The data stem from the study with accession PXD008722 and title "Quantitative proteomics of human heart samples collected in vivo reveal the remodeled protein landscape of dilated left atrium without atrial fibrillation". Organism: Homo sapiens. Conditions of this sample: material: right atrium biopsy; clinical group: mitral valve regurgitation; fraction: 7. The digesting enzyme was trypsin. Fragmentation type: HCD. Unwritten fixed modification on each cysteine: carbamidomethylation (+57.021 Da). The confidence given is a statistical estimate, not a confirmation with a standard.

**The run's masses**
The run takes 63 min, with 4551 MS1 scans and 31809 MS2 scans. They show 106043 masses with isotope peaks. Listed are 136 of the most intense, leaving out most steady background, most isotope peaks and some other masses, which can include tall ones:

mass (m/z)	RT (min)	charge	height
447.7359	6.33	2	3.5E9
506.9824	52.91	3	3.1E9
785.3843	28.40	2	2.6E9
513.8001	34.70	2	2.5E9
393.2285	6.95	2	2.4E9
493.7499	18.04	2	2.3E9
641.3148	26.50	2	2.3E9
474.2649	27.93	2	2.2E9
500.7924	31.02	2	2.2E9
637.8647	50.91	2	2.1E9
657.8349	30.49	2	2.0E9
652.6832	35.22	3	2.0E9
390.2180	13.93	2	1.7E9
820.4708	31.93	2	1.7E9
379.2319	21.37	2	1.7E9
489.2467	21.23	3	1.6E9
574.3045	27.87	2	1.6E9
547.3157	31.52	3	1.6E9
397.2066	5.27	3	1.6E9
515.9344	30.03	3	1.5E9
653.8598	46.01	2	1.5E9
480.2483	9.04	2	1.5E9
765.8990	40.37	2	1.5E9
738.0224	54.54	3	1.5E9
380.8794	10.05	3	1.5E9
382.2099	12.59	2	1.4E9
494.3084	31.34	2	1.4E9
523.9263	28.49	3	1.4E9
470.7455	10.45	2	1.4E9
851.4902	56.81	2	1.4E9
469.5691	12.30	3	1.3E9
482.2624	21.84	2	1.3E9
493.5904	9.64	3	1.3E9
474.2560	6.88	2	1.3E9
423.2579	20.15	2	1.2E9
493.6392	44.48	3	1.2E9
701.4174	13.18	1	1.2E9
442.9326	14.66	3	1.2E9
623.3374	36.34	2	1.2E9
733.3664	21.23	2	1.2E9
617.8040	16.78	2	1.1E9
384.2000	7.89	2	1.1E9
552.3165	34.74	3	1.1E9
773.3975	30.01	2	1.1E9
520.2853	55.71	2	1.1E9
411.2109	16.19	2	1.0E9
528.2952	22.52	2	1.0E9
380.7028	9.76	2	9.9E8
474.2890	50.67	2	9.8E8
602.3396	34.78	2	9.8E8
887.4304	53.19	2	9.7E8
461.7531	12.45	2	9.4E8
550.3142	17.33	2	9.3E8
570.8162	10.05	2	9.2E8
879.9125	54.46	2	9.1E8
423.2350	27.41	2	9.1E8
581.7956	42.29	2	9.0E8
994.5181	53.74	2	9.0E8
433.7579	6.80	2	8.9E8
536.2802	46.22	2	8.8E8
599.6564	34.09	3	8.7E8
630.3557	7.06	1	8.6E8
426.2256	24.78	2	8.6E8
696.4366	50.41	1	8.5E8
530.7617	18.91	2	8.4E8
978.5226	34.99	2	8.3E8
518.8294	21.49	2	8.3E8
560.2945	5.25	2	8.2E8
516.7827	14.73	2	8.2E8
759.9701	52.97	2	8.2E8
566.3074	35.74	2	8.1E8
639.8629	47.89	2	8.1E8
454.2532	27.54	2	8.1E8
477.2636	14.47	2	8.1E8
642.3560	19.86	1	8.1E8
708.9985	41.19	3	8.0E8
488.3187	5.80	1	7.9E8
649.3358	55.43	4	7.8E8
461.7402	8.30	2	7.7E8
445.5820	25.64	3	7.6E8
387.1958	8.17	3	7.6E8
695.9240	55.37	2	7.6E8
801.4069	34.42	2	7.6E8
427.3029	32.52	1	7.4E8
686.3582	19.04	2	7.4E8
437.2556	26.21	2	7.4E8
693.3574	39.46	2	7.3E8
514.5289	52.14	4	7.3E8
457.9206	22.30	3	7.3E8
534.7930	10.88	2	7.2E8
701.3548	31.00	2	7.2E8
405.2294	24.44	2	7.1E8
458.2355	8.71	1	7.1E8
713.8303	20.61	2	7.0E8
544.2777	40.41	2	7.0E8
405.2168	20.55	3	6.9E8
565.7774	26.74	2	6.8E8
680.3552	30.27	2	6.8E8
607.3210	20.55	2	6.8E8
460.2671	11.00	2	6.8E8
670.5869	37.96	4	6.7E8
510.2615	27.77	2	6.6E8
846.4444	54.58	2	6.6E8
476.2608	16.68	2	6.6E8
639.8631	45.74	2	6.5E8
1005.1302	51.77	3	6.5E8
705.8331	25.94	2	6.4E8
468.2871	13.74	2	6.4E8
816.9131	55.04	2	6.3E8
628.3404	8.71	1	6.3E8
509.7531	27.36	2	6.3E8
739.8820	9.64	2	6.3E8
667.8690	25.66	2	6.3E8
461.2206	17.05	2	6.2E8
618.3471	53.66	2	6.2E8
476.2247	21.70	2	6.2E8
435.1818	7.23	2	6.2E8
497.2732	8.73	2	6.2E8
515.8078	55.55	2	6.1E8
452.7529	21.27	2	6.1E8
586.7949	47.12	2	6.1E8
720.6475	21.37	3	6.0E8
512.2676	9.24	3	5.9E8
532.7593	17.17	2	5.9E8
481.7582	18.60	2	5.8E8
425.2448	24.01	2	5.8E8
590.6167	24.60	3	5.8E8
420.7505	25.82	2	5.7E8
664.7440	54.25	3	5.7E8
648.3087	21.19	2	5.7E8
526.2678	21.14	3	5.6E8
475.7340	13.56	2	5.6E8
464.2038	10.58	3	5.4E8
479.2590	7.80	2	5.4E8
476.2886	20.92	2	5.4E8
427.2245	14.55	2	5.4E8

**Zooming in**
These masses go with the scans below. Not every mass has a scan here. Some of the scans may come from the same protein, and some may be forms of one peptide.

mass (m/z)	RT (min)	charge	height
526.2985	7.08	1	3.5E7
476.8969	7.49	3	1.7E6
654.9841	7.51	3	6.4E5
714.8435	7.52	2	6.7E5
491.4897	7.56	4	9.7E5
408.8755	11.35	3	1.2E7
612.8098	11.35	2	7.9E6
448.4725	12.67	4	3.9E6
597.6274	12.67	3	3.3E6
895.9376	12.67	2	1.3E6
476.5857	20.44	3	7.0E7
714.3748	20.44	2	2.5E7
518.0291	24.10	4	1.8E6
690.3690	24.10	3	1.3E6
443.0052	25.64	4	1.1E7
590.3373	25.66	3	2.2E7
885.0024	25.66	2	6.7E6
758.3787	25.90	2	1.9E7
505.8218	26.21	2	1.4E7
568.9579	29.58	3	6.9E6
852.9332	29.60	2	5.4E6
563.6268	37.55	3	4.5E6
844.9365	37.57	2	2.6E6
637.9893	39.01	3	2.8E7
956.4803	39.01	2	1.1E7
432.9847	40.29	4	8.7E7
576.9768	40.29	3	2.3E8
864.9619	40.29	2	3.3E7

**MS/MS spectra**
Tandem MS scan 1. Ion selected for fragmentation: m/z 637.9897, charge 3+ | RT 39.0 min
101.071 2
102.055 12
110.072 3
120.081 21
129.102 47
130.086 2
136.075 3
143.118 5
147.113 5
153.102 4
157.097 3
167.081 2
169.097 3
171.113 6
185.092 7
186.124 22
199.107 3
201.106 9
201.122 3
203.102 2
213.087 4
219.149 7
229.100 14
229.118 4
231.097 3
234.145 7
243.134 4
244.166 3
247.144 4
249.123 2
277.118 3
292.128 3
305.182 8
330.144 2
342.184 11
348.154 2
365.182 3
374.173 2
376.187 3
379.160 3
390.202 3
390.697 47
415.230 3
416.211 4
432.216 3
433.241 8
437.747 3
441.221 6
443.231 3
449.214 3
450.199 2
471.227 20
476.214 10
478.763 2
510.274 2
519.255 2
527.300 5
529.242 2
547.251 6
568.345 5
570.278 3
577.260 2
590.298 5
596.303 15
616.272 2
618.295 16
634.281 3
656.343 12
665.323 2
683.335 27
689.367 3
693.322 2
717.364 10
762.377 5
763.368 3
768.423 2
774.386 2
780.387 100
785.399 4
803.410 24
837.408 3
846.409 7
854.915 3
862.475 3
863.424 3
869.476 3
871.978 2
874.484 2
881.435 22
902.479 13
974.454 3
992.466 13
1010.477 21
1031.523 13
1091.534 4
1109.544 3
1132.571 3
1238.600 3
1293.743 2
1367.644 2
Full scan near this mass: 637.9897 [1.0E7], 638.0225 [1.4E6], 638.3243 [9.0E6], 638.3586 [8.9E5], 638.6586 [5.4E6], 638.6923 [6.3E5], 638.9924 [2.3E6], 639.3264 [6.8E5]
Top candidate: GKPMLEFVETPSYQASK
Match probability: 99%
Protein: Nebulette (NEBL, O76041)
Matched peaks:
imm Q	101.07
imm E	102.06
imm F	120.08
y1-H2O	129.10
y1-NH3	130.09
imm Y	136.08
y1	147.11
internal-PS-CO	157.10
internal-PS-H2O	167.08
b2-NH3	169.10
internal-TP-CO	171.11
internal-PS	185.09
b2	186.12
internal-TP	199.11
internal-PM-CO	201.11
internal-VE-CO	201.12
internal-ET-CO	203.10
internal-ET-H2O	213.09
internal-FV-CO	219.15
internal-PM	229.10
internal-VE	229.12
internal-ET	231.10
y2	234.15
internal-LE	243.13
internal-FV	247.14
internal-EF-CO	249.12
internal-EF	277.12
internal-YQ	292.13
y3	305.18
internal-PSY-H2O	330.14
internal-PML	342.18
internal-PSY	348.15
internal-MLE	374.17
internal-EFV	376.19
internal-SYQ	379.16
internal-LEF	390.20
y7++	390.70
y4-H2O	415.23
y4-NH3	416.21
y8-H2O++	432.22
y4	433.24
y8++	441.22
b8-NH3++	443.23
internal-SYQA	450.20
internal-PMLE	471.23
internal-PSYQ	476.21
b5-NH3	510.27
b5	527.30
internal-PSYQA	547.25
y5	596.30
internal-PMLEF	618.30
internal-PSYQAS	634.28
b6	656.34
y6-H2O	665.32
y6	683.34
internal-PMLEFV	717.36
y7-H2O	762.38
y7-NH3	763.37
y7	780.39
b7-H2O	785.40
b7	803.41
y15-H2O++	854.92
y8-H2O	863.42
a8	874.48
y8	881.44
b8	902.48
y9-H2O	992.47
y9	1010.48
b9	1031.52
y10-H2O	1091.53
y10	1109.54
b10	1132.57
y11-H2O	1238.60
y12-H2O	1367.64

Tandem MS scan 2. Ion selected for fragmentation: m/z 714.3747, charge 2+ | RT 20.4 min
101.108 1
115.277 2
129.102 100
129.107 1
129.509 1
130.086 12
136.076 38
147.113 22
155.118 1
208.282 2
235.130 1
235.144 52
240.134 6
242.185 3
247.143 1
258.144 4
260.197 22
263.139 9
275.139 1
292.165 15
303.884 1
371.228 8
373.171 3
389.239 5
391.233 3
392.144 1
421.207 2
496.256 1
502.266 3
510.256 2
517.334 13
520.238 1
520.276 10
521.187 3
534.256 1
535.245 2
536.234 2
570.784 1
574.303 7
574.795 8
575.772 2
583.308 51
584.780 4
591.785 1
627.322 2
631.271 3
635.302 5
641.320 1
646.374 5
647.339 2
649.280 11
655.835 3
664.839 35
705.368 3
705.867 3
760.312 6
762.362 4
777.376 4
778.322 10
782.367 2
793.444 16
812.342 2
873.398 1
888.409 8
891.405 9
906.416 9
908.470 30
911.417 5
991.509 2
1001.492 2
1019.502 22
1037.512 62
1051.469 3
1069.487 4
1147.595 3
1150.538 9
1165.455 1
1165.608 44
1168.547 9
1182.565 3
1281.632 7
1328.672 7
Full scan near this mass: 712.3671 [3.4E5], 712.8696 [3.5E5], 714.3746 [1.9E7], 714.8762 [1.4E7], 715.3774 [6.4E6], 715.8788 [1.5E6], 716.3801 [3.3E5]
Top candidate: VYKEDFEKEIK
Match probability: 99%
Protein: Nebulette (NEBL, O76041)
Matched peaks:
imm K	101.11
y1-H2O	129.10
y1-NH3	130.09
imm Y	136.08
y1	147.11
a2	235.14
internal-KE-H2O	240.13
y2-H2O	242.19
internal-KE	258.14
y2	260.20
b2	263.14
internal-YK	292.17
y3-H2O	371.23
internal-KED	373.17
y3	389.24
b3	391.23
internal-EDF	392.14
internal-YKE	421.21
b4-H2O	502.27
y8-H2O++	510.26
y4	517.33
internal-KEDF	520.24
b4	520.28
internal-EDFE	521.19
internal-FEKE	534.26
internal-YKED	536.23
y9-H2O++	574.30
y9-NH3++	574.80
b9-H2O++	575.77
y9++	583.31
b9++	584.78
b5	635.30
b10++	641.32
y5	646.37
y10-H2O++	655.84
y10++	664.84
p-H2O++	705.37
p-NH3++	705.87
b6	782.37
y6	793.44
y7	908.47
b7	911.42
y8-H2O	1019.50
y8	1037.51
y9-H2O	1147.60
b9-H2O	1150.54
y9	1165.61
b9	1168.55
b10	1281.63
y10	1328.67

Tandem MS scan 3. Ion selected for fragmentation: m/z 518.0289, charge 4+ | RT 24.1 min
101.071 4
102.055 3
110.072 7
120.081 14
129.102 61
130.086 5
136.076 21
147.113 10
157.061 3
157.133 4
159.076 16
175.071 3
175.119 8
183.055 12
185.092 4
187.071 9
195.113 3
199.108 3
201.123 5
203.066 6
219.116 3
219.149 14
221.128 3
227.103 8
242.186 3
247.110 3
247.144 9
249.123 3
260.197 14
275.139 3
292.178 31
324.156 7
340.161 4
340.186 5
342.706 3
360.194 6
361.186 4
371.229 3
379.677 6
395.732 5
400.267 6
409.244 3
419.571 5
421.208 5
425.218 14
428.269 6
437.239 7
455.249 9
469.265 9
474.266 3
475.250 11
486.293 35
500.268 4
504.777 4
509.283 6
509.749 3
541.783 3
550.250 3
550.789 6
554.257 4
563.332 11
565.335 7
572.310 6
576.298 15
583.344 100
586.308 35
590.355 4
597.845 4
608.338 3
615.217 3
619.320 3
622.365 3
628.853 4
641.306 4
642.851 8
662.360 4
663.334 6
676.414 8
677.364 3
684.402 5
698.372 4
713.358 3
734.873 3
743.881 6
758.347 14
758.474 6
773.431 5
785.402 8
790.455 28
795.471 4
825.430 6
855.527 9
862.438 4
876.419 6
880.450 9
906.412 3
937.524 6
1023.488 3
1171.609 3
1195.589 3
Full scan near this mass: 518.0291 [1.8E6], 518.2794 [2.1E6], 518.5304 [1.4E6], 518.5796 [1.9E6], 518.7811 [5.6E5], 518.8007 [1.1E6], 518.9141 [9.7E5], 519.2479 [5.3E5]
Top candidate: YKEEIKHATAISDPPELK
Match probability: 99%
Protein: Nebulette (NEBL, O76041)
Matched peaks:
imm E	102.06
imm H	110.07
y1-H2O	129.10
y1-NH3	130.09
imm Y	136.08
y1	147.11
internal-SD-CO	175.07
internal-PP	195.11
internal-PE-CO	199.11
internal-IS	201.12
internal-SD	203.07
internal-PE	227.10
y2-H2O	242.19
y2	260.20
b2-NH3	275.14
y5++	292.18
internal-PPE	324.16
internal-PEL	340.19
y3-H2O	371.23
b3	421.21
internal-PPEL	437.24
y4-NH3	469.27
y4	486.29
b8++	500.27
b9-H2O++	541.78
b4	550.25
b9++	550.79
y5-H2O	565.34
y5	583.34
b10++	586.31
b11++	642.85
b5	663.33
b12-H2O++	677.36
y6	698.37
b13-H2O++	734.87
b13++	743.88
y7	785.40
b10	1171.61
Apparently also in the isolation window: VFNLYPRK, charge 2, m/z 518.80; its peaks: b2 247.14, b3 361.19, y3 400.27, y4 563.33, y5 676.41, y6 790.46, y7 937.52

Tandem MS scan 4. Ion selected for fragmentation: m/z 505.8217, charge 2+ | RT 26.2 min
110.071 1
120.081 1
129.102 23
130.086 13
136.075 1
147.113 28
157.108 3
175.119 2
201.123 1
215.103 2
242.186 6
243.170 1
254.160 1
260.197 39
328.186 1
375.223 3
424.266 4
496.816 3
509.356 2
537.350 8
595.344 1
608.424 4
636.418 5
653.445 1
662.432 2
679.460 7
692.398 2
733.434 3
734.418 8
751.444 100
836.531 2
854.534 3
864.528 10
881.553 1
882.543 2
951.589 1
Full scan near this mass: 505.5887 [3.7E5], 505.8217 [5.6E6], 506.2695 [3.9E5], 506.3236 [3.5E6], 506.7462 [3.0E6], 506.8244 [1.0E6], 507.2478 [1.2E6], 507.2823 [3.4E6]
Top candidate: RPGIIVDLK
Match probability: 99%
Protein: Nebulette (NEBL, O76041)
Matched peaks:
y1-H2O	129.10
y1-NH3	130.09
y1	147.11
internal-VD	215.10
y2-H2O	242.19
y2-NH3	243.17
b2	254.16
y2	260.20
internal-IVD	328.19
y3	375.22
b4	424.27
p-H2O++	496.82
a5	509.36
b5	537.35
internal-PGIIVD	595.34
a6	608.42
b6	636.42
b7-H2O	733.43
b7-NH3	734.42
b7	751.44
a8	836.53
y8	854.53
b8	864.53

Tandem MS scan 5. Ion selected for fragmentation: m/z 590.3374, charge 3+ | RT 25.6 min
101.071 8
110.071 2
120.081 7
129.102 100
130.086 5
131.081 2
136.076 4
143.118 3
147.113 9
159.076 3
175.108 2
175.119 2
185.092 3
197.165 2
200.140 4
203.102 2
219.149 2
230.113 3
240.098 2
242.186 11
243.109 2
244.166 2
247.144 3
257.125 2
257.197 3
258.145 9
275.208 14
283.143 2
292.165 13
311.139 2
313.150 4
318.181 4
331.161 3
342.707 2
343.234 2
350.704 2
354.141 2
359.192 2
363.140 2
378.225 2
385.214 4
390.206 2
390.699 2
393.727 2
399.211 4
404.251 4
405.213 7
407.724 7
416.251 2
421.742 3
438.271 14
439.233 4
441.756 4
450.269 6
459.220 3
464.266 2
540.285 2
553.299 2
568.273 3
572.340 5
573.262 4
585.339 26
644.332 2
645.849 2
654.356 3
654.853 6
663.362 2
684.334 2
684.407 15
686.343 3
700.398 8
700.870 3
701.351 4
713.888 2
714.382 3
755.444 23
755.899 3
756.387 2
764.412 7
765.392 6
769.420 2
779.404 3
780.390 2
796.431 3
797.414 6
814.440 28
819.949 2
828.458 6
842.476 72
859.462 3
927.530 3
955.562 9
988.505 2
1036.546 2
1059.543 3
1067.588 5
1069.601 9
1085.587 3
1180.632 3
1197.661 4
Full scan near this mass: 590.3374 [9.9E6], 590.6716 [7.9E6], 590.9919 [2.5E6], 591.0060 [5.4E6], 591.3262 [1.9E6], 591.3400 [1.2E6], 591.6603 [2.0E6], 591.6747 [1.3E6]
Top candidate: IKTTQQNISAVFYKK
Match probability: 99%
Protein: Nebulette (NEBL, O76041)
Matched peaks:
imm Q	101.07
imm F	120.08
y1-H2O	129.10
y1-NH3	130.09
internal-SA-CO	131.08
imm Y	136.08
y1	147.11
internal-SA	159.08
internal-TT-CO	175.11
internal-TT-H2O	185.09
internal-TT	203.10
internal-VF-CO	219.15
internal-TQ	230.11
b2	242.19
internal-QN	243.11
internal-VF	247.14
internal-QQ	257.13
y2-H2O	257.20
internal-SAV	258.15
y2	275.21
internal-FY-CO	283.14
internal-YK	292.17
internal-FY	311.14
internal-TTQ-H2O	313.15
internal-AVF	318.18
internal-TTQ	331.16
y5++	342.71
b3	343.23
b6++	350.70
y6++	378.23
b7-NH3++	399.21
internal-SAVF	405.21
b7++	407.72
y7++	421.74
y3	438.27
internal-FYK	439.23
internal-TTQQ	459.22
b8++	464.27
b5	572.34
y4	585.34
y11-H2O++	654.36
y11-NH3++	654.85
y11++	663.36
y5	684.41
b6	700.40
y12++	713.89
y6	755.44
y13-NH3++	755.90
y13++	764.41
b7-H2O	796.43
b7-NH3	797.41
b7	814.44
y14-NH3++	819.95
y14++	828.46
y7	842.48
b8	927.53
y8	955.56
b10-H2O	1067.59
y9	1069.60
b10	1085.59
y10-NH3	1180.63
y10	1197.66

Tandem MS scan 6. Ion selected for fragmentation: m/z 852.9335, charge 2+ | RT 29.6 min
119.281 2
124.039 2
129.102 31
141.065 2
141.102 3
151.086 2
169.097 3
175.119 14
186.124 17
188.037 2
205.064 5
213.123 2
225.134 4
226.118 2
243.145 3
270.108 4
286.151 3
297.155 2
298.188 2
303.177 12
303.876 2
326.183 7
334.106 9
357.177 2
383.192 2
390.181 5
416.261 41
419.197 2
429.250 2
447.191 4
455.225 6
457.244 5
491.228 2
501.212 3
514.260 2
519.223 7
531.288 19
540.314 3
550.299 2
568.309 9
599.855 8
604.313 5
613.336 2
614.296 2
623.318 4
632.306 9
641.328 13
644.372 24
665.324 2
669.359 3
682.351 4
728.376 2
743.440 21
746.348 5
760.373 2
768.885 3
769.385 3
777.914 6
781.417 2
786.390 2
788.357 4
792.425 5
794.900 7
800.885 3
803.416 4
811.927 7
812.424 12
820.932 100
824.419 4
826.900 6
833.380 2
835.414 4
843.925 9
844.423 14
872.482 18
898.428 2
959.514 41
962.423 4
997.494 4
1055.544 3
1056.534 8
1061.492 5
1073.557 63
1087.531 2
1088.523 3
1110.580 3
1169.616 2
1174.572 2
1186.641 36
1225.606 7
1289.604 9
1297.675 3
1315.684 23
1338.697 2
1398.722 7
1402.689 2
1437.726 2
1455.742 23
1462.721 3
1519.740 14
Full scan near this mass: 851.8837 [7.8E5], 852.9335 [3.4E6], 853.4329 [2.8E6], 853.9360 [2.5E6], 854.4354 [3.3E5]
Top candidate: GKGM[+15.9949]ELNSEVLDIQR
Match probability: 99%
Protein: Nebulette (NEBL, O76041)
Matched peaks:
b2-NH3	169.10
y1	175.12
b2	186.12
internal-GM[+15.9949]	205.06
b3-H2O	225.13
b3-NH3	226.12
b3	243.15
y2-NH3	286.15
y2	303.18
b4-CH4SO	326.18
internal-GM[+15.9949]E	334.11
internal-ELN	357.18
b4	390.18
y3	416.26
internal-GM[+15.9949]EL	447.19
b5-CH4SO	455.23
a5	491.23
b5-H2O	501.21
y4-NH3	514.26
b5	519.22
y4	531.29
b6-CH4SO	568.31
a6	604.31
b6-H2O	614.30
b6	632.31
y5	644.37
b7-CH4SO	682.35
y13-CH4SO++	728.38
y6	743.44
b7	746.35
y13++	760.37
b8-CH4SO	769.39
y14-CH4SO++	792.43
p-CH4SO++	820.93
y14++	824.42
b8	833.38
p-H2O++	843.93
p-NH3++	844.42
y7	872.48
b9-CH4SO	898.43
y8	959.51
b9	962.42
b10-CH4SO	997.49
y9-H2O	1055.54
y9-NH3	1056.53
b10	1061.49
y9	1073.56
b11-CH4SO	1110.58
y10-NH3	1169.62
b11	1174.57
y10	1186.64
b12-CH4SO	1225.61
b12	1289.60
y11-H2O	1297.68
y11	1315.68
b13-CH4SO	1338.70
y12-CH4SO	1398.72
b13	1402.69
y13-CH4SO	1455.74
y12	1462.72
y13	1519.74

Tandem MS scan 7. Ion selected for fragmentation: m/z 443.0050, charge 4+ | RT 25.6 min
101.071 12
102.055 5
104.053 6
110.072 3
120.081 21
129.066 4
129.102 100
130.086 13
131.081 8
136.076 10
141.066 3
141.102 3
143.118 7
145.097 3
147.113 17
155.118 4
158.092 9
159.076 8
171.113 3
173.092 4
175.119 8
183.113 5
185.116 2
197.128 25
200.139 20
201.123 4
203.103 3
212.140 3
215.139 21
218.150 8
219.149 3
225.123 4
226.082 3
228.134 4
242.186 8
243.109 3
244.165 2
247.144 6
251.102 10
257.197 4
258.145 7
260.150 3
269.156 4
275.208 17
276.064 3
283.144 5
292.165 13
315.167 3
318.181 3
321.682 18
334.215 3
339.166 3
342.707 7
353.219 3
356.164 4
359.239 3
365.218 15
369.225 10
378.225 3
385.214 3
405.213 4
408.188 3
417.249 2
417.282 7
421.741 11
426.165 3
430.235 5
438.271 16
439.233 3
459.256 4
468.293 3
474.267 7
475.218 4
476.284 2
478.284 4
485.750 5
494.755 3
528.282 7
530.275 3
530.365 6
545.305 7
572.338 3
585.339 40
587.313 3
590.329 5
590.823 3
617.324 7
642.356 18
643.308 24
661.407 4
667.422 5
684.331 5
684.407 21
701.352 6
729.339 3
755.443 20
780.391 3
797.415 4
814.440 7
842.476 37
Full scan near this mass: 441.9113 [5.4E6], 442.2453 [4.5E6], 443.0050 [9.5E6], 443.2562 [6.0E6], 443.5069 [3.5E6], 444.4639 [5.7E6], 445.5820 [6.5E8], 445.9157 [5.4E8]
The same neutral mass as scan 5, at another charge and at about the same time. Recurring here: scan 5's y3, y4, y5, y5++, y6, y6++, y7 and y7++.
Top candidate: IKTTQQNISAVFYKK
Match probability: 99%
Protein: Nebulette (NEBL, O76041)
Matched peaks:
imm Q	101.07
imm F	120.08
y1-H2O	129.10
y1-NH3	130.09
imm Y	136.08
y1	147.11
b2	242.19
y2-H2O	257.20
internal-SAV	258.15
y2	275.21
internal-NIS	315.17
internal-AVF	318.18
y5++	342.71
y6++	378.23
internal-SAVF	405.21
y7++	421.74
y3	438.27
internal-FYK	439.23
internal-KTTQ	459.26
y8++	478.28
b5	572.34
y4	585.34
y10-H2O++	590.33
y10-NH3++	590.82
y5	684.41
y6	755.44
b7-NH3	797.42
b7	814.44
y7	842.48

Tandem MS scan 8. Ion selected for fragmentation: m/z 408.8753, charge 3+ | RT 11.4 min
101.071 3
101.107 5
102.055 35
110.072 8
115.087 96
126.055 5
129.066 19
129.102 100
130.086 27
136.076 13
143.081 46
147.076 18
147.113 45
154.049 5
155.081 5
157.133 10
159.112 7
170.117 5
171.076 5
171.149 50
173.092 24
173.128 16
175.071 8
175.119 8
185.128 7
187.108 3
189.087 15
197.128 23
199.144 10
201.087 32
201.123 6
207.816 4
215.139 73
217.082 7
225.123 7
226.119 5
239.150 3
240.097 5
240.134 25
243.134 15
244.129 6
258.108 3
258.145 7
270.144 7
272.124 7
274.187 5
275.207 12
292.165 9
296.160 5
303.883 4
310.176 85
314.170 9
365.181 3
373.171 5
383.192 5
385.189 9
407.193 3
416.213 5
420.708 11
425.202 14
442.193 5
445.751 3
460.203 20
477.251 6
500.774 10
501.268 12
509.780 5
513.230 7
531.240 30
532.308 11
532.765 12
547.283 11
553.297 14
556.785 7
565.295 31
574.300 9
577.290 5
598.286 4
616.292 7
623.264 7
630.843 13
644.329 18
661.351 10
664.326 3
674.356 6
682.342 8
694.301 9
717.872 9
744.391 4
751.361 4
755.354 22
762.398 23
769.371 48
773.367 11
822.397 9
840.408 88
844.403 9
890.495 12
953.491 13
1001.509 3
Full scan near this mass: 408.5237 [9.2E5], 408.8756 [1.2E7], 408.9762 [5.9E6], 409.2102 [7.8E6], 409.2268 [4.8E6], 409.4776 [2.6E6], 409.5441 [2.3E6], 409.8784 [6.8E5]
Top candidate: AAEIASEKDYK
Match probability: 99%
Protein: Nebulette (NEBL, O76041)
Matched peaks:
imm K	101.11
imm E	102.06
a2	115.09
y1-H2O	129.10
y1-NH3	130.09
imm Y	136.08
b2	143.08
y2-NH3++	147.08
y1	147.11
internal-IA-CO	157.13
internal-AE-CO	173.09
internal-IA	185.13
internal-SE-CO	189.09
internal-AE	201.09
internal-EI-CO	215.14
internal-SE	217.08
internal-EI-H2O	225.12
internal-EK-H2O	240.13
internal-EI	243.13
a3	244.13
internal-EK	258.15
b3	272.12
y2-H2O	292.17
internal-AEI-H2O	296.16
y2	310.18
internal-AEI	314.17
internal-EKD	373.17
y6++	385.19
y3-H2O	407.19
internal-ASEK	416.21
y7++	420.71
y3	425.20
internal-SEKD	460.20
y8++	477.25
b10-NH3++	531.24
y9-H2O++	532.77
y4	553.30
y10++	577.29
y5-H2O	664.33
y5	682.34
y6-H2O	751.36
y6	769.37
y7-H2O	822.40
y7	840.41
y8	953.49

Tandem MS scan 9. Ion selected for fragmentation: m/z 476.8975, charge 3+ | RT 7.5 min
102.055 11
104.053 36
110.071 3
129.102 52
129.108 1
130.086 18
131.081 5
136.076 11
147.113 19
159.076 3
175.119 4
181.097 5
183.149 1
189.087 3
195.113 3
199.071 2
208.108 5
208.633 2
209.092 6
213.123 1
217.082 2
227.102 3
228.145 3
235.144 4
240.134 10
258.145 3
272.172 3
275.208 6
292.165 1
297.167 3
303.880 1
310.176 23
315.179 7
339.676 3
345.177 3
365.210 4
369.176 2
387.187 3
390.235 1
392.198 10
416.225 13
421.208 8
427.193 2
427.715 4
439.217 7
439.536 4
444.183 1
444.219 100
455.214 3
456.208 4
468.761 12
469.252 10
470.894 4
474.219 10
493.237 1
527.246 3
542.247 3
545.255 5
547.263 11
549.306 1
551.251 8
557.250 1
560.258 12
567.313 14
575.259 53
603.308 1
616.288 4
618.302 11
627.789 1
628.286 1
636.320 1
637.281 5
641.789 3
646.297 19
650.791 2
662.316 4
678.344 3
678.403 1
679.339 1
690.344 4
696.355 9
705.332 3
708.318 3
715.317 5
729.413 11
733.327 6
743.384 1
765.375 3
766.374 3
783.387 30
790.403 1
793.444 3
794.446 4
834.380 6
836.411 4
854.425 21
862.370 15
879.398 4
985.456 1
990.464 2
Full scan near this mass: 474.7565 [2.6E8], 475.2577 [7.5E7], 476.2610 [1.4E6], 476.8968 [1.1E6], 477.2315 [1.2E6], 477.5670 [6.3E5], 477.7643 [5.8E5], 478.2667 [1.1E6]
Top candidate: RASEMASEKEYK
Match probability: 99%
Protein: Nebulette (NEBL, O76041)
Matched peaks:
imm E	102.06
imm M	104.05
y1-H2O	129.10
y1-NH3	130.09
internal-AS-CO	131.08
imm Y	136.08
y1	147.11
internal-AS	159.08
internal-SE-CO	189.09
internal-SE-H2O	199.07
internal-SE	217.08
b2	228.15
internal-EK-H2O	240.13
internal-EK	258.15
y2-H2O	292.17
b3-H2O	297.17
y2	310.18
b3	315.18
y5-H2O++	339.68
internal-SEK	345.18
internal-EKE-H2O	369.18
internal-EKE	387.19
y6++	392.20
a4	416.23
y3-H2O	421.21
b4-NH3	427.19
y7++	427.72
y3	439.22
b4	444.22
p-H2O+++	470.89
internal-SEKE	474.22
y8++	493.24
a5	547.26
y4-H2O	549.31
b10-H2O++	551.25
b5-H2O	557.25
b10++	560.26
y4	567.31
b5	575.26
a6	618.30
y11-H2O++	627.79
b6-H2O	628.29
b11++	641.79
b6	646.30
y5-H2O	678.34
y5	696.36
a7	705.33
b7-H2O	715.32
b7	733.33
y6-H2O	765.38
y6	783.39
a8	834.38
y7-H2O	836.41
y7	854.43
b8	862.37
y8	985.46
b9	990.46

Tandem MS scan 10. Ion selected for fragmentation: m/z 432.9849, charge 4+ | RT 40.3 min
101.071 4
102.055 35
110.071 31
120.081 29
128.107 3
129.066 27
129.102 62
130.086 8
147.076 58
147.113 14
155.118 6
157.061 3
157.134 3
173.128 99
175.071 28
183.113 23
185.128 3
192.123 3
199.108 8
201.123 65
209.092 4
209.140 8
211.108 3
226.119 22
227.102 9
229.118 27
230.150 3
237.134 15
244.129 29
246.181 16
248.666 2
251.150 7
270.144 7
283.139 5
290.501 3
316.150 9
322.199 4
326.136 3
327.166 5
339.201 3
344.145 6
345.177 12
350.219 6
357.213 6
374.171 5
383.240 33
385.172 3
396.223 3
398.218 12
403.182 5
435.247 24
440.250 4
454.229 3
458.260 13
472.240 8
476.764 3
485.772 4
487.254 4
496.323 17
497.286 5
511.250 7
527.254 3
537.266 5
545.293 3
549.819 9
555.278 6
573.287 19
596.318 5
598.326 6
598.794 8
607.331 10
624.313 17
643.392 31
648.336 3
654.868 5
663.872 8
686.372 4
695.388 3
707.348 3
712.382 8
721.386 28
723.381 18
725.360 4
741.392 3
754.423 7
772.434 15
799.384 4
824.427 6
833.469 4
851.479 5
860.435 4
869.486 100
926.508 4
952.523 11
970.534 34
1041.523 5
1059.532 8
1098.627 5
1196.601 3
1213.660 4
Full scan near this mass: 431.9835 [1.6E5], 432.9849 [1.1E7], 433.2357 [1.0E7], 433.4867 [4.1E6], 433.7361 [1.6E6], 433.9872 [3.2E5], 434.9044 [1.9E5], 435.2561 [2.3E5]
Top candidate: SSLDLDKTPEFLHVK
Match probability: 99%
Protein: Nebulette (NEBL, O76041)
Matched peaks:
imm E	102.06
imm H	110.07
imm F	120.08
y1-H2O	129.10
y1-NH3	130.09
a2	147.08
y1	147.11
b2-H2O	157.06
internal-SL-CO	173.13
b2	175.07
internal-SL-H2O	183.11
y3++	192.12
internal-TP	199.11
internal-SL	201.12
internal-PE-H2O	209.09
internal-HV-CO	209.14
internal-PE	227.10
internal-LD	229.12
internal-KT	230.15
internal-HV	237.13
internal-DK	244.13
y2	246.18
y4++	248.67
internal-LH	251.15
b3-H2O	270.14
y7+++	290.50
internal-SLD	316.15
y5++	322.20
internal-DKT-H2O	327.17
internal-DLD	344.15
internal-DKT	345.18
internal-LHV	350.22
internal-LDK	357.21
internal-PEF	374.17
y3	383.24
b4-H2O	385.17
internal-FLH	398.22
b4	403.18
y7++	435.25
internal-LDKT	458.26
internal-DLDK	472.24
y8-H2O++	476.76
y8++	485.77
internal-PEFL	487.25
y4	496.32
internal-FLHV	497.29
y9++	549.82
y10-H2O++	598.33
y10++	607.33
internal-PEFLH	624.31
y5	643.39
y11-H2O++	654.87
y11++	663.87
y12-H2O++	712.38
y12++	721.39
internal-PEFLHV	723.38
y6-H2O	754.42
y6	772.43
y7-H2O	851.48
b8	860.44
y7	869.49
y8-H2O	952.52
y8	970.53
y9	1098.63
y10	1213.66

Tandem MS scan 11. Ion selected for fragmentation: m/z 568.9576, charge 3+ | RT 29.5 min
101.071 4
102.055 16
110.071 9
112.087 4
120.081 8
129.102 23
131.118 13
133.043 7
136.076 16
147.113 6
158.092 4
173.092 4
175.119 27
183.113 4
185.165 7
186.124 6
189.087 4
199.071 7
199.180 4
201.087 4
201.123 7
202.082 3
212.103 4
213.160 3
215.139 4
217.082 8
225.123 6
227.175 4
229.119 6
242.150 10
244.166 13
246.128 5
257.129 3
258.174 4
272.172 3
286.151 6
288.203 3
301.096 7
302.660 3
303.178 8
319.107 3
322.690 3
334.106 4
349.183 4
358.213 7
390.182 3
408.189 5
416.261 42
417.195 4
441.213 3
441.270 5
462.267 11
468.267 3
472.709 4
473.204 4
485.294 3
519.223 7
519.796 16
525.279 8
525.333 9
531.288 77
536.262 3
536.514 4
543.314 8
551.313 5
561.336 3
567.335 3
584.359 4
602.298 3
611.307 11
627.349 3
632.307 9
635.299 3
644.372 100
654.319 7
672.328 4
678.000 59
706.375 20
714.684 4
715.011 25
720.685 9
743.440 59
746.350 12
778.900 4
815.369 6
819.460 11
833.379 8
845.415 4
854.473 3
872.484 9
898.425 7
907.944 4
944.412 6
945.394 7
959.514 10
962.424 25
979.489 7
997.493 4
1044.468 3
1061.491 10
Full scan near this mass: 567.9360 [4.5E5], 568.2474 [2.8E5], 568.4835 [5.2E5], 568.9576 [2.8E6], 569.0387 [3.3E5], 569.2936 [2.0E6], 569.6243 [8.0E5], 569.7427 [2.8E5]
The same neutral mass as scan 6, at another charge and at about the same time. Recurring here: that scan's y1, y2, y3, y4, y5, y6, y7 and y8.
Top candidate: GKGM[+15.9949]ELNSEVLDIQR
Match probability: 98%
Protein: Nebulette (NEBL, O76041)
Matched peaks:
imm Q	101.07
imm E	102.06
imm R-NH3	112.09
y1-NH3	158.09
y1	175.12
internal-VL-CO	185.17
b2	186.12
internal-SE-CO	189.09
internal-SE-H2O	199.07
internal-EV-CO	201.12
internal-NS	202.08
internal-VL	213.16
internal-SE	217.08
internal-EV	229.12
internal-IQ	242.15
y2-NH3	286.15
y2	303.18
y5++	322.69
internal-GM[+15.9949]E	334.11
b4	390.18
b8-H2O++	408.19
y3	416.26
b8++	417.20
internal-VLDI	441.27
b9-H2O++	472.71
b9-NH3++	473.20
b5	519.22
y4	531.29
y5-NH3	627.35
b6	632.31
y5	644.37
y6	743.44
b7	746.35
b8-H2O	815.37
b8	833.38
y7-H2O	854.47
y7	872.48
b9-CH4SO	898.43
b9-H2O	944.41
b9-NH3	945.39
y8	959.51
b9	962.42
b10-CH4SO	997.49
b10-NH3	1044.47
b10	1061.49

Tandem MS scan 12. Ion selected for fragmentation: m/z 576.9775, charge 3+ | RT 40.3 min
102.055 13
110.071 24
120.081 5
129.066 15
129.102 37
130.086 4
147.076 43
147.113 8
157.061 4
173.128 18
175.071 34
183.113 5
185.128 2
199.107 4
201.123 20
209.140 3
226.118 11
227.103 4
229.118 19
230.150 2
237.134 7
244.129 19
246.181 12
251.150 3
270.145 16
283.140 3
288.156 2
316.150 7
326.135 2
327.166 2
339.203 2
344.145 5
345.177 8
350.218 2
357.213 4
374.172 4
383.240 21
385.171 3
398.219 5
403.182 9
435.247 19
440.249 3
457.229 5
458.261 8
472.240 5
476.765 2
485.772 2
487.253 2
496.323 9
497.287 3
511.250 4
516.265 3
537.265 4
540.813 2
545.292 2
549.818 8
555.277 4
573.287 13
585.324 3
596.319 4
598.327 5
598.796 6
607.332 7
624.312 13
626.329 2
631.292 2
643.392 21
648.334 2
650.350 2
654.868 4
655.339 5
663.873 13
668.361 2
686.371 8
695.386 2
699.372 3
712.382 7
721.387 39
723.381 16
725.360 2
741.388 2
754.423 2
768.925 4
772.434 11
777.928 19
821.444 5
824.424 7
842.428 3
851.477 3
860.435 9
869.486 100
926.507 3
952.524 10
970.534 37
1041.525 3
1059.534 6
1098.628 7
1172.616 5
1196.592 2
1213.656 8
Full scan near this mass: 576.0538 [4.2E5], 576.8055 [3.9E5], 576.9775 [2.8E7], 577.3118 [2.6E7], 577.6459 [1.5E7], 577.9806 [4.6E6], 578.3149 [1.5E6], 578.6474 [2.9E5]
Same neutral mass as scan 10, at another charge and at about the same time. Recurring here: that scan's y8, y8++, y9, y9++, y10, y10++, y11++ and y12++.
Top candidate: SSLDLDKTPEFLHVK
Match probability: 99%
Protein: Nebulette (NEBL, O76041)
Matched peaks:
imm E	102.06
imm H	110.07
imm F	120.08
y1-H2O	129.10
y1-NH3	130.09
a2	147.08
y1	147.11
b2-H2O	157.06
internal-SL-CO	173.13
b2	175.07
internal-SL-H2O	183.11
internal-TP	199.11
internal-SL	201.12
internal-HV-CO	209.14
internal-PE	227.10
internal-LD	229.12
internal-KT	230.15
internal-HV	237.13
internal-DK	244.13
y2	246.18
internal-LH	251.15
b3-H2O	270.15
b3	288.16
internal-SLD	316.15
internal-DKT-H2O	327.17
internal-DLD	344.15
internal-DKT	345.18
internal-LHV	350.22
internal-LDK	357.21
internal-PEF	374.17
y3	383.24
b4-H2O	385.17
internal-FLH	398.22
b4	403.18
y7++	435.25
internal-LDLD	457.23
internal-LDKT	458.26
internal-DLDK	472.24
y8-H2O++	476.77
y8++	485.77
internal-PEFL	487.25
y4	496.32
internal-FLHV	497.29
b5	516.27
y9-H2O++	540.81
y9++	549.82
y10-H2O++	598.33
y10++	607.33
internal-PEFLH	624.31
b6	631.29
y5	643.39
y11-H2O++	654.87
y11++	663.87
y12-H2O++	712.38
y12++	721.39
internal-PEFLHV	723.38
y6-H2O	754.42
y13-H2O++	768.93
y6	772.43
y13++	777.93
y14++	821.44
b8-H2O	842.43
y7-H2O	851.48
b8	860.44
y7	869.49
y8-H2O	952.52
y8	970.53
y9	1098.63
y10	1213.66

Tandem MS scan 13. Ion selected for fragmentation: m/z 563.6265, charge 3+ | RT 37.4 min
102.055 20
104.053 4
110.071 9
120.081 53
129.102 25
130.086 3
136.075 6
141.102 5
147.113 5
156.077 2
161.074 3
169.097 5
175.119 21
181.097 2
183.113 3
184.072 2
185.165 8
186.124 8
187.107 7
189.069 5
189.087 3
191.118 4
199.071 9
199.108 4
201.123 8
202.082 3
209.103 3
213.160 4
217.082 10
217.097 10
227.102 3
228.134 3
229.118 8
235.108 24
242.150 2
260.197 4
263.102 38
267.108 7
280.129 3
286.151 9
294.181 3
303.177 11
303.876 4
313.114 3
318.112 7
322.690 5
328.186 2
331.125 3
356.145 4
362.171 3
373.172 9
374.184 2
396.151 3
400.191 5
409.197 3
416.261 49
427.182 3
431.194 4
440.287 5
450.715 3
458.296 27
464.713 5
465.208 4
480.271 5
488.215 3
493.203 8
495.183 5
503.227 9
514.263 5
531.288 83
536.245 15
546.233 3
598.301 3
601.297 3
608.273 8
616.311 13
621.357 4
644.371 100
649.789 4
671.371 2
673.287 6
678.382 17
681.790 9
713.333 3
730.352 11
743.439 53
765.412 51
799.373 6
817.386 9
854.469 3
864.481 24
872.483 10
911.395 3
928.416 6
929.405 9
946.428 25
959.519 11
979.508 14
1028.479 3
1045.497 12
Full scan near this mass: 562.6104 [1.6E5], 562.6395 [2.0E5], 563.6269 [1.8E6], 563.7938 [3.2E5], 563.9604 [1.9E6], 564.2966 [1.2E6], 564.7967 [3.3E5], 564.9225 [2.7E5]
Against scan 11, this peptide measures about 15.99 Da lighter. Shared peaks include that scan's y2, y3, y4, y5, y5++, y6, y7 and y8. Shifted by that mass: that scan's b4 to 374.18, b5 to 503.23, b6 to 616.31, b7 to 730.35, b8 to 817.39.
Top candidate: GKGMELNSEVLDIQR
Match probability: 99%
Protein: Nebulette (NEBL, O76041)
Matched peaks:
imm E	102.06
imm M	104.05
internal-GM-CO	161.07
b2-NH3	169.10
y1	175.12
internal-NS-H2O	184.07
internal-VL-CO	185.17
b2	186.12
internal-GM	189.07
internal-SE-CO	189.09
internal-SE-H2O	199.07
internal-EV-CO	201.12
internal-NS	202.08
internal-VL	213.16
internal-SE	217.08
internal-LN	228.13
internal-EV	229.12
internal-IQ	242.15
y2-NH3	286.15
y2	303.18
internal-NSE-H2O	313.11
internal-GME	318.11
y5++	322.69
internal-VLD	328.19
internal-NSE	331.13
b4	374.18
b8-H2O++	400.19
b8++	409.20
y3	416.26
internal-GMEL	431.19
b9-H2O++	464.71
b9-NH3++	465.21
internal-MELN	488.22
b5	503.23
y4-NH3	514.26
y4	531.29
b6-H2O	598.30
b6	616.31
y5	644.37
b7-NH3	713.33
b7	730.35
y6	743.44
b8-H2O	799.37
b8	817.39
y7-H2O	854.47
y7	872.48
b9-H2O	928.42
b9-NH3	929.41
b9	946.43
y8	959.52
b10-NH3	1028.48
b10	1045.50

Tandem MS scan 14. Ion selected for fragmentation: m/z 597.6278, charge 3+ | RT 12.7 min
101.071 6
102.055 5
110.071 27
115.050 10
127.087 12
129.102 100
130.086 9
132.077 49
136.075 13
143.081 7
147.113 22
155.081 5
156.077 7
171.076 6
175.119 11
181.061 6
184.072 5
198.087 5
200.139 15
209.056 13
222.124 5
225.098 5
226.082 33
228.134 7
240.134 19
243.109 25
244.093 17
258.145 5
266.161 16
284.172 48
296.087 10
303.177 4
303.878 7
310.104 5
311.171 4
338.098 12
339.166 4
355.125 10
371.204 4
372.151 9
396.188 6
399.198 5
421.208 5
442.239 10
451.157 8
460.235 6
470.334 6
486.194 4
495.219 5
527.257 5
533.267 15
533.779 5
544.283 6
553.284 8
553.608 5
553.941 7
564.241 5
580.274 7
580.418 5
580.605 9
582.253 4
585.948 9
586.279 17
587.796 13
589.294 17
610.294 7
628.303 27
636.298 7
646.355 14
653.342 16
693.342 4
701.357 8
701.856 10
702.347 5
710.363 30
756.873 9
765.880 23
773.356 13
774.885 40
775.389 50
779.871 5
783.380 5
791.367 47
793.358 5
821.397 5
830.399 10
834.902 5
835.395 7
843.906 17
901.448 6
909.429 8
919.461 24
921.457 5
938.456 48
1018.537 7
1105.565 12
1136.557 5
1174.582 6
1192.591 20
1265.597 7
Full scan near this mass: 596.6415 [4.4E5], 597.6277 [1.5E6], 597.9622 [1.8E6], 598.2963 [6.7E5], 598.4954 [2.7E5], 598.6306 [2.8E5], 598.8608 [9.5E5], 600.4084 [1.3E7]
Top candidate: NQENISSVKYTQDHK
Match probability: 99%
Protein: Nebulette (NEBL, O76041)
Matched peaks:
imm Q	101.07
imm E	102.06
imm H	110.07
y1-H2O	129.10
y1-NH3	130.09
imm Y	136.08
y1	147.11
internal-NI-CO	200.14
b2-H2O	225.10
b2-NH3	226.08
internal-NI	228.13
b2	243.11
internal-EN	244.09
y2-H2O	266.16
y2	284.17
b3-NH3	355.13
b3	372.15
y6++	396.19
y3	399.20
y7++	460.24
b4	486.19
y4	527.26
y9-H2O++	544.28
y9++	553.28
b5-NH3	582.25
y10-H2O++	587.80
y5-H2O	610.29
y5	628.30
y11++	653.34
y12-H2O++	701.36
y12-NH3++	701.86
y12++	710.36
y13-H2O++	765.88
y13++	774.89
y13++ M+1	775.39
y6	791.37
y14-NH3++	830.40
y7-H2O	901.45
y7	919.46
y8	1018.54
y9	1105.57
y10-H2O	1174.58
y10	1192.59

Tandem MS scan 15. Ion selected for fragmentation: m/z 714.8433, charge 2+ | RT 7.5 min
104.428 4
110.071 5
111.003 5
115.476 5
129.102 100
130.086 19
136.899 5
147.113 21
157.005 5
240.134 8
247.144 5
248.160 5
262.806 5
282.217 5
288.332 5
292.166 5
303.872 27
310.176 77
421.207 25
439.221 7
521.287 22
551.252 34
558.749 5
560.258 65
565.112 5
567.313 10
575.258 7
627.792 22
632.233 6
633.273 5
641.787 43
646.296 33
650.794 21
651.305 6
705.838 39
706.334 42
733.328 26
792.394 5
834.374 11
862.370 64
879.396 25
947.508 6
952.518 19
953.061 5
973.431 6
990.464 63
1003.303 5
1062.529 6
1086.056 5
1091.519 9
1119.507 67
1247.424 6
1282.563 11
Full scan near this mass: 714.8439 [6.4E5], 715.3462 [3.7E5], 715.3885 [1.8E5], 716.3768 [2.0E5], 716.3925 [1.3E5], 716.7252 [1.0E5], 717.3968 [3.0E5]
Same neutral mass as scan 9, at another charge and at about the same time. Shared peaks include that scan's b8, b9, b10++, b11++, y1, y2, y3 and y4.
Top candidate: RASEMASEKEYK
Match probability: 99%
Protein: Nebulette (NEBL, O76041)
Matched peaks:
y1-H2O	129.10
y1-NH3	130.09
y1	147.11
y2-H2O	292.17
y2	310.18
y3-H2O	421.21
y3	439.22
b10-H2O++	551.25
b10++	560.26
y4	567.31
b5	575.26
y11-H2O++	627.79
b11-NH3++	633.27
b11++	641.79
b6	646.30
p-H2O++	705.84
p-NH3++	706.33
b7	733.33
a8	834.37
b8	862.37
b9-NH3	973.43
b9	990.46
a10	1091.52
b10	1119.51
b11	1282.56

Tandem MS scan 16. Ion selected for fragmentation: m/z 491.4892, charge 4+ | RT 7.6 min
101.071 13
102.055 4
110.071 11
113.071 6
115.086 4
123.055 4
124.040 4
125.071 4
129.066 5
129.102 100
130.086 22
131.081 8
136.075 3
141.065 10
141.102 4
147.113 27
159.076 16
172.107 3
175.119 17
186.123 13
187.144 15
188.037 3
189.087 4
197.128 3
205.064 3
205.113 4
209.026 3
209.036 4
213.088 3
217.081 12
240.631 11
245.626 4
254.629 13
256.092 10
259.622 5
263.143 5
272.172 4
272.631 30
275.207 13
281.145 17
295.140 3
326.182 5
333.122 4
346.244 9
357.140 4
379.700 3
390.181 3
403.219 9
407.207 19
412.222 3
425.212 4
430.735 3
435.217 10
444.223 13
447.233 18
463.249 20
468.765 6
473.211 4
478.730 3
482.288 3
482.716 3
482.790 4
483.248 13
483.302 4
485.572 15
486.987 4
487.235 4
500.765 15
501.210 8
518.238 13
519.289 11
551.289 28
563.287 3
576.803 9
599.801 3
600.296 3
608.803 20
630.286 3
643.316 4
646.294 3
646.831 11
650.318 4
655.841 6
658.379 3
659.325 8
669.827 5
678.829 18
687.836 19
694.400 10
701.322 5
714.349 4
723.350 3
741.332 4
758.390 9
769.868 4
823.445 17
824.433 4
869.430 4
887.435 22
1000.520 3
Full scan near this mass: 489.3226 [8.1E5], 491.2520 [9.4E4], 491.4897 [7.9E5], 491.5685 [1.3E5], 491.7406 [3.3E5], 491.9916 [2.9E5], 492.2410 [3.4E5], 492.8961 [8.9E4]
Top candidate: GKGM[+15.9949]QAGTDTLEM[+15.9949]QHAKK
Match probability: 99%
Protein: Nebulette (NEBL, O76041)
Matched peaks:
imm Q	101.07
imm E	102.06
imm H	110.07
b3-H2O++	113.07
y1-H2O	129.10
y1-NH3	130.09
y1	147.11
b2	186.12
b5++	259.62
y2	275.21
b6++	295.14
b4-CH4SO	326.18
internal-GM[+15.9949]Q	333.12
y3	346.24
y6++	379.70
b4	390.18
y7-CH4SO++	412.22
y7-H2O++	435.22
y7++	444.22
y8-CH4SO++	468.77
b10-H2O++	473.21
y4	483.30
p-H2O++++	486.99
p-NH3++++	487.24
y8++	500.77
b5-NH3	501.21
b5	518.24
y9-CH4SO++	519.29
y9++	551.29
y10-CH4SO++	576.80
y10-H2O++	599.80
y10-NH3++	600.30
y10++	608.80
b7	646.29
y11-H2O++	650.32
y12-CH4SO++	655.84
y11++	659.33
y12-H2O++	678.83
y12++	687.84
y6-CH4SO	694.40
y13-H2O++	714.35
y13++	723.35
y6	758.39
y7-CH4SO	823.45
y7-H2O	869.43
y7	887.44
y8	1000.52

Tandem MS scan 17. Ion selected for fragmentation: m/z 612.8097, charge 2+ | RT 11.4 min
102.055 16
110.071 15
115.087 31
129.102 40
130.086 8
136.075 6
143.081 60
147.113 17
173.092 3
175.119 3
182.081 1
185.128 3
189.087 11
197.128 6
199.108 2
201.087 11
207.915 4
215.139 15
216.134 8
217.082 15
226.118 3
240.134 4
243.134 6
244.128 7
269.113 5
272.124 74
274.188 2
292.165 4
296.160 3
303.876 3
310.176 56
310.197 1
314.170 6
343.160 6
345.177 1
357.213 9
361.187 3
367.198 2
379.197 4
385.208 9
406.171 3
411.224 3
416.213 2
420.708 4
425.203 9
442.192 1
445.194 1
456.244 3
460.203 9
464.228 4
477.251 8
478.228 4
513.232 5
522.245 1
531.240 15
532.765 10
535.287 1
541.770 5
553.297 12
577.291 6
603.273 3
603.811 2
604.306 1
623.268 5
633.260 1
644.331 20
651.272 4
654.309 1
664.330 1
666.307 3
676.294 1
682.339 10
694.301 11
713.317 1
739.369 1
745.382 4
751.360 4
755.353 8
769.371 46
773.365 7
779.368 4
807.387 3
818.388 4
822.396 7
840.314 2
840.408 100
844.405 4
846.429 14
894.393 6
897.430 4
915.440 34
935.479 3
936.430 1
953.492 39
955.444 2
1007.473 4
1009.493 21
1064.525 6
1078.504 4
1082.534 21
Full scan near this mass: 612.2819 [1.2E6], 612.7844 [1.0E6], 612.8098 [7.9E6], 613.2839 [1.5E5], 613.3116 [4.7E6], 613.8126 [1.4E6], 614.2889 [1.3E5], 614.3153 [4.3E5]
Same neutral mass as scan 8, at another charge and at about the same time. Shared peaks include that scan's y4, y5, y6, y7, y7++, y8, y8++ and y10++.
Top candidate: AAEIASEKDYK
Match probability: 99%
Protein: Nebulette (NEBL, O76041)
Matched peaks:
imm E	102.06
a2	115.09
y1-H2O	129.10
y1-NH3	130.09
imm Y	136.08
b2	143.08
y1	147.11
internal-AE-CO	173.09
internal-IA	185.13
internal-AE	201.09
internal-EI-CO	215.14
internal-EI	243.13
a3	244.13
b3	272.12
y2-H2O	292.17
internal-AEI-H2O	296.16
y2	310.18
internal-AEI	314.17
internal-SEK	345.18
a4	357.21
b4-H2O	367.20
b4	385.21
internal-ASEK	416.21
y7++	420.71
y3	425.20
b5	456.24
internal-SEKD	460.20
y8++	477.25
b10-NH3++	531.24
y9-H2O++	532.77
y4-H2O	535.29
y9++	541.77
y4	553.30
y10++	577.29
b7-H2O	654.31
y5-H2O	664.33
y5	682.34
y6-H2O	751.36
y6	769.37
y7-H2O	822.40
y7	840.41
b9-H2O	897.43
b9	915.44
y8-H2O	935.48
y8	953.49
y9-H2O	1064.53
b10	1078.50
y9	1082.53
Apparently also in the isolation window: SELDKSSAHSY, charge 2, m/z 612.28; its peaks: y1 182.08, b2 217.08, y2 269.11, y3 406.17, b4 445.19, y6 651.27, y7 779.37, b8 818.39, y8 894.39, b9 955.44, y9 1007.47

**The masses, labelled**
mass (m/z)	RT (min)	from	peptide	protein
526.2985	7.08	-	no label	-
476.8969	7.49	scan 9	RASEMASEKEYK	NEBL
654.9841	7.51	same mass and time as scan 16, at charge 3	GKGM[+15.9949]QAGTDTLEM[+15.9949]QHAKK	NEBL
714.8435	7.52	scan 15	RASEMASEKEYK	NEBL
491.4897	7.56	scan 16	GKGM[+15.9949]QAGTDTLEM[+15.9949]QHAKK	NEBL
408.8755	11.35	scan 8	AAEIASEKDYK	NEBL
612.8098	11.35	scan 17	AAEIASEKDYK	NEBL
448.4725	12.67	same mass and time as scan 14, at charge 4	NQENISSVKYTQDHK	NEBL
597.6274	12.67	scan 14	NQENISSVKYTQDHK	NEBL
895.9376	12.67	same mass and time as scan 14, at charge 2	NQENISSVKYTQDHK	NEBL
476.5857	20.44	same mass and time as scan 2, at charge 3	VYKEDFEKEIK	NEBL
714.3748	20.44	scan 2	VYKEDFEKEIK	NEBL
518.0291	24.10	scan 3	YKEEIKHATAISDPPELK	NEBL
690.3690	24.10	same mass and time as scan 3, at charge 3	YKEEIKHATAISDPPELK	NEBL
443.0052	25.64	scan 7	IKTTQQNISAVFYKK	NEBL
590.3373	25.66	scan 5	IKTTQQNISAVFYKK	NEBL
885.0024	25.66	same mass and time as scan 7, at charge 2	IKTTQQNISAVFYKK	NEBL
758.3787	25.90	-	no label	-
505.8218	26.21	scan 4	RPGIIVDLK	NEBL
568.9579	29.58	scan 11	GKGM[+15.9949]ELNSEVLDIQR	NEBL
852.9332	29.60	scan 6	GKGM[+15.9949]ELNSEVLDIQR	NEBL
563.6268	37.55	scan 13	GKGMELNSEVLDIQR	NEBL
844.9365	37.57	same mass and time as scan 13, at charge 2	GKGMELNSEVLDIQR	NEBL
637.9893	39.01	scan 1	GKPMLEFVETPSYQASK	NEBL
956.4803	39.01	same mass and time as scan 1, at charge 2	GKPMLEFVETPSYQASK	NEBL
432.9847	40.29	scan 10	SSLDLDKTPEFLHVK	NEBL
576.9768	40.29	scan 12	SSLDLDKTPEFLHVK	NEBL
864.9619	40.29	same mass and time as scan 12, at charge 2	SSLDLDKTPEFLHVK	NEBL

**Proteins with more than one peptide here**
- Scans 1, 2, 3, 4, 5, 6, 7, 8, 9, 10, 11, 12, 13, 14, 15, 16 and 17: 11 peptides of Nebulette (NEBL, O76041). These scans cover residues 348-364, 374-384, 387-401, 422-436, 439-450, 459-487, 583-597, 626-643, 741-755 and 834-842 of its 1014 residues.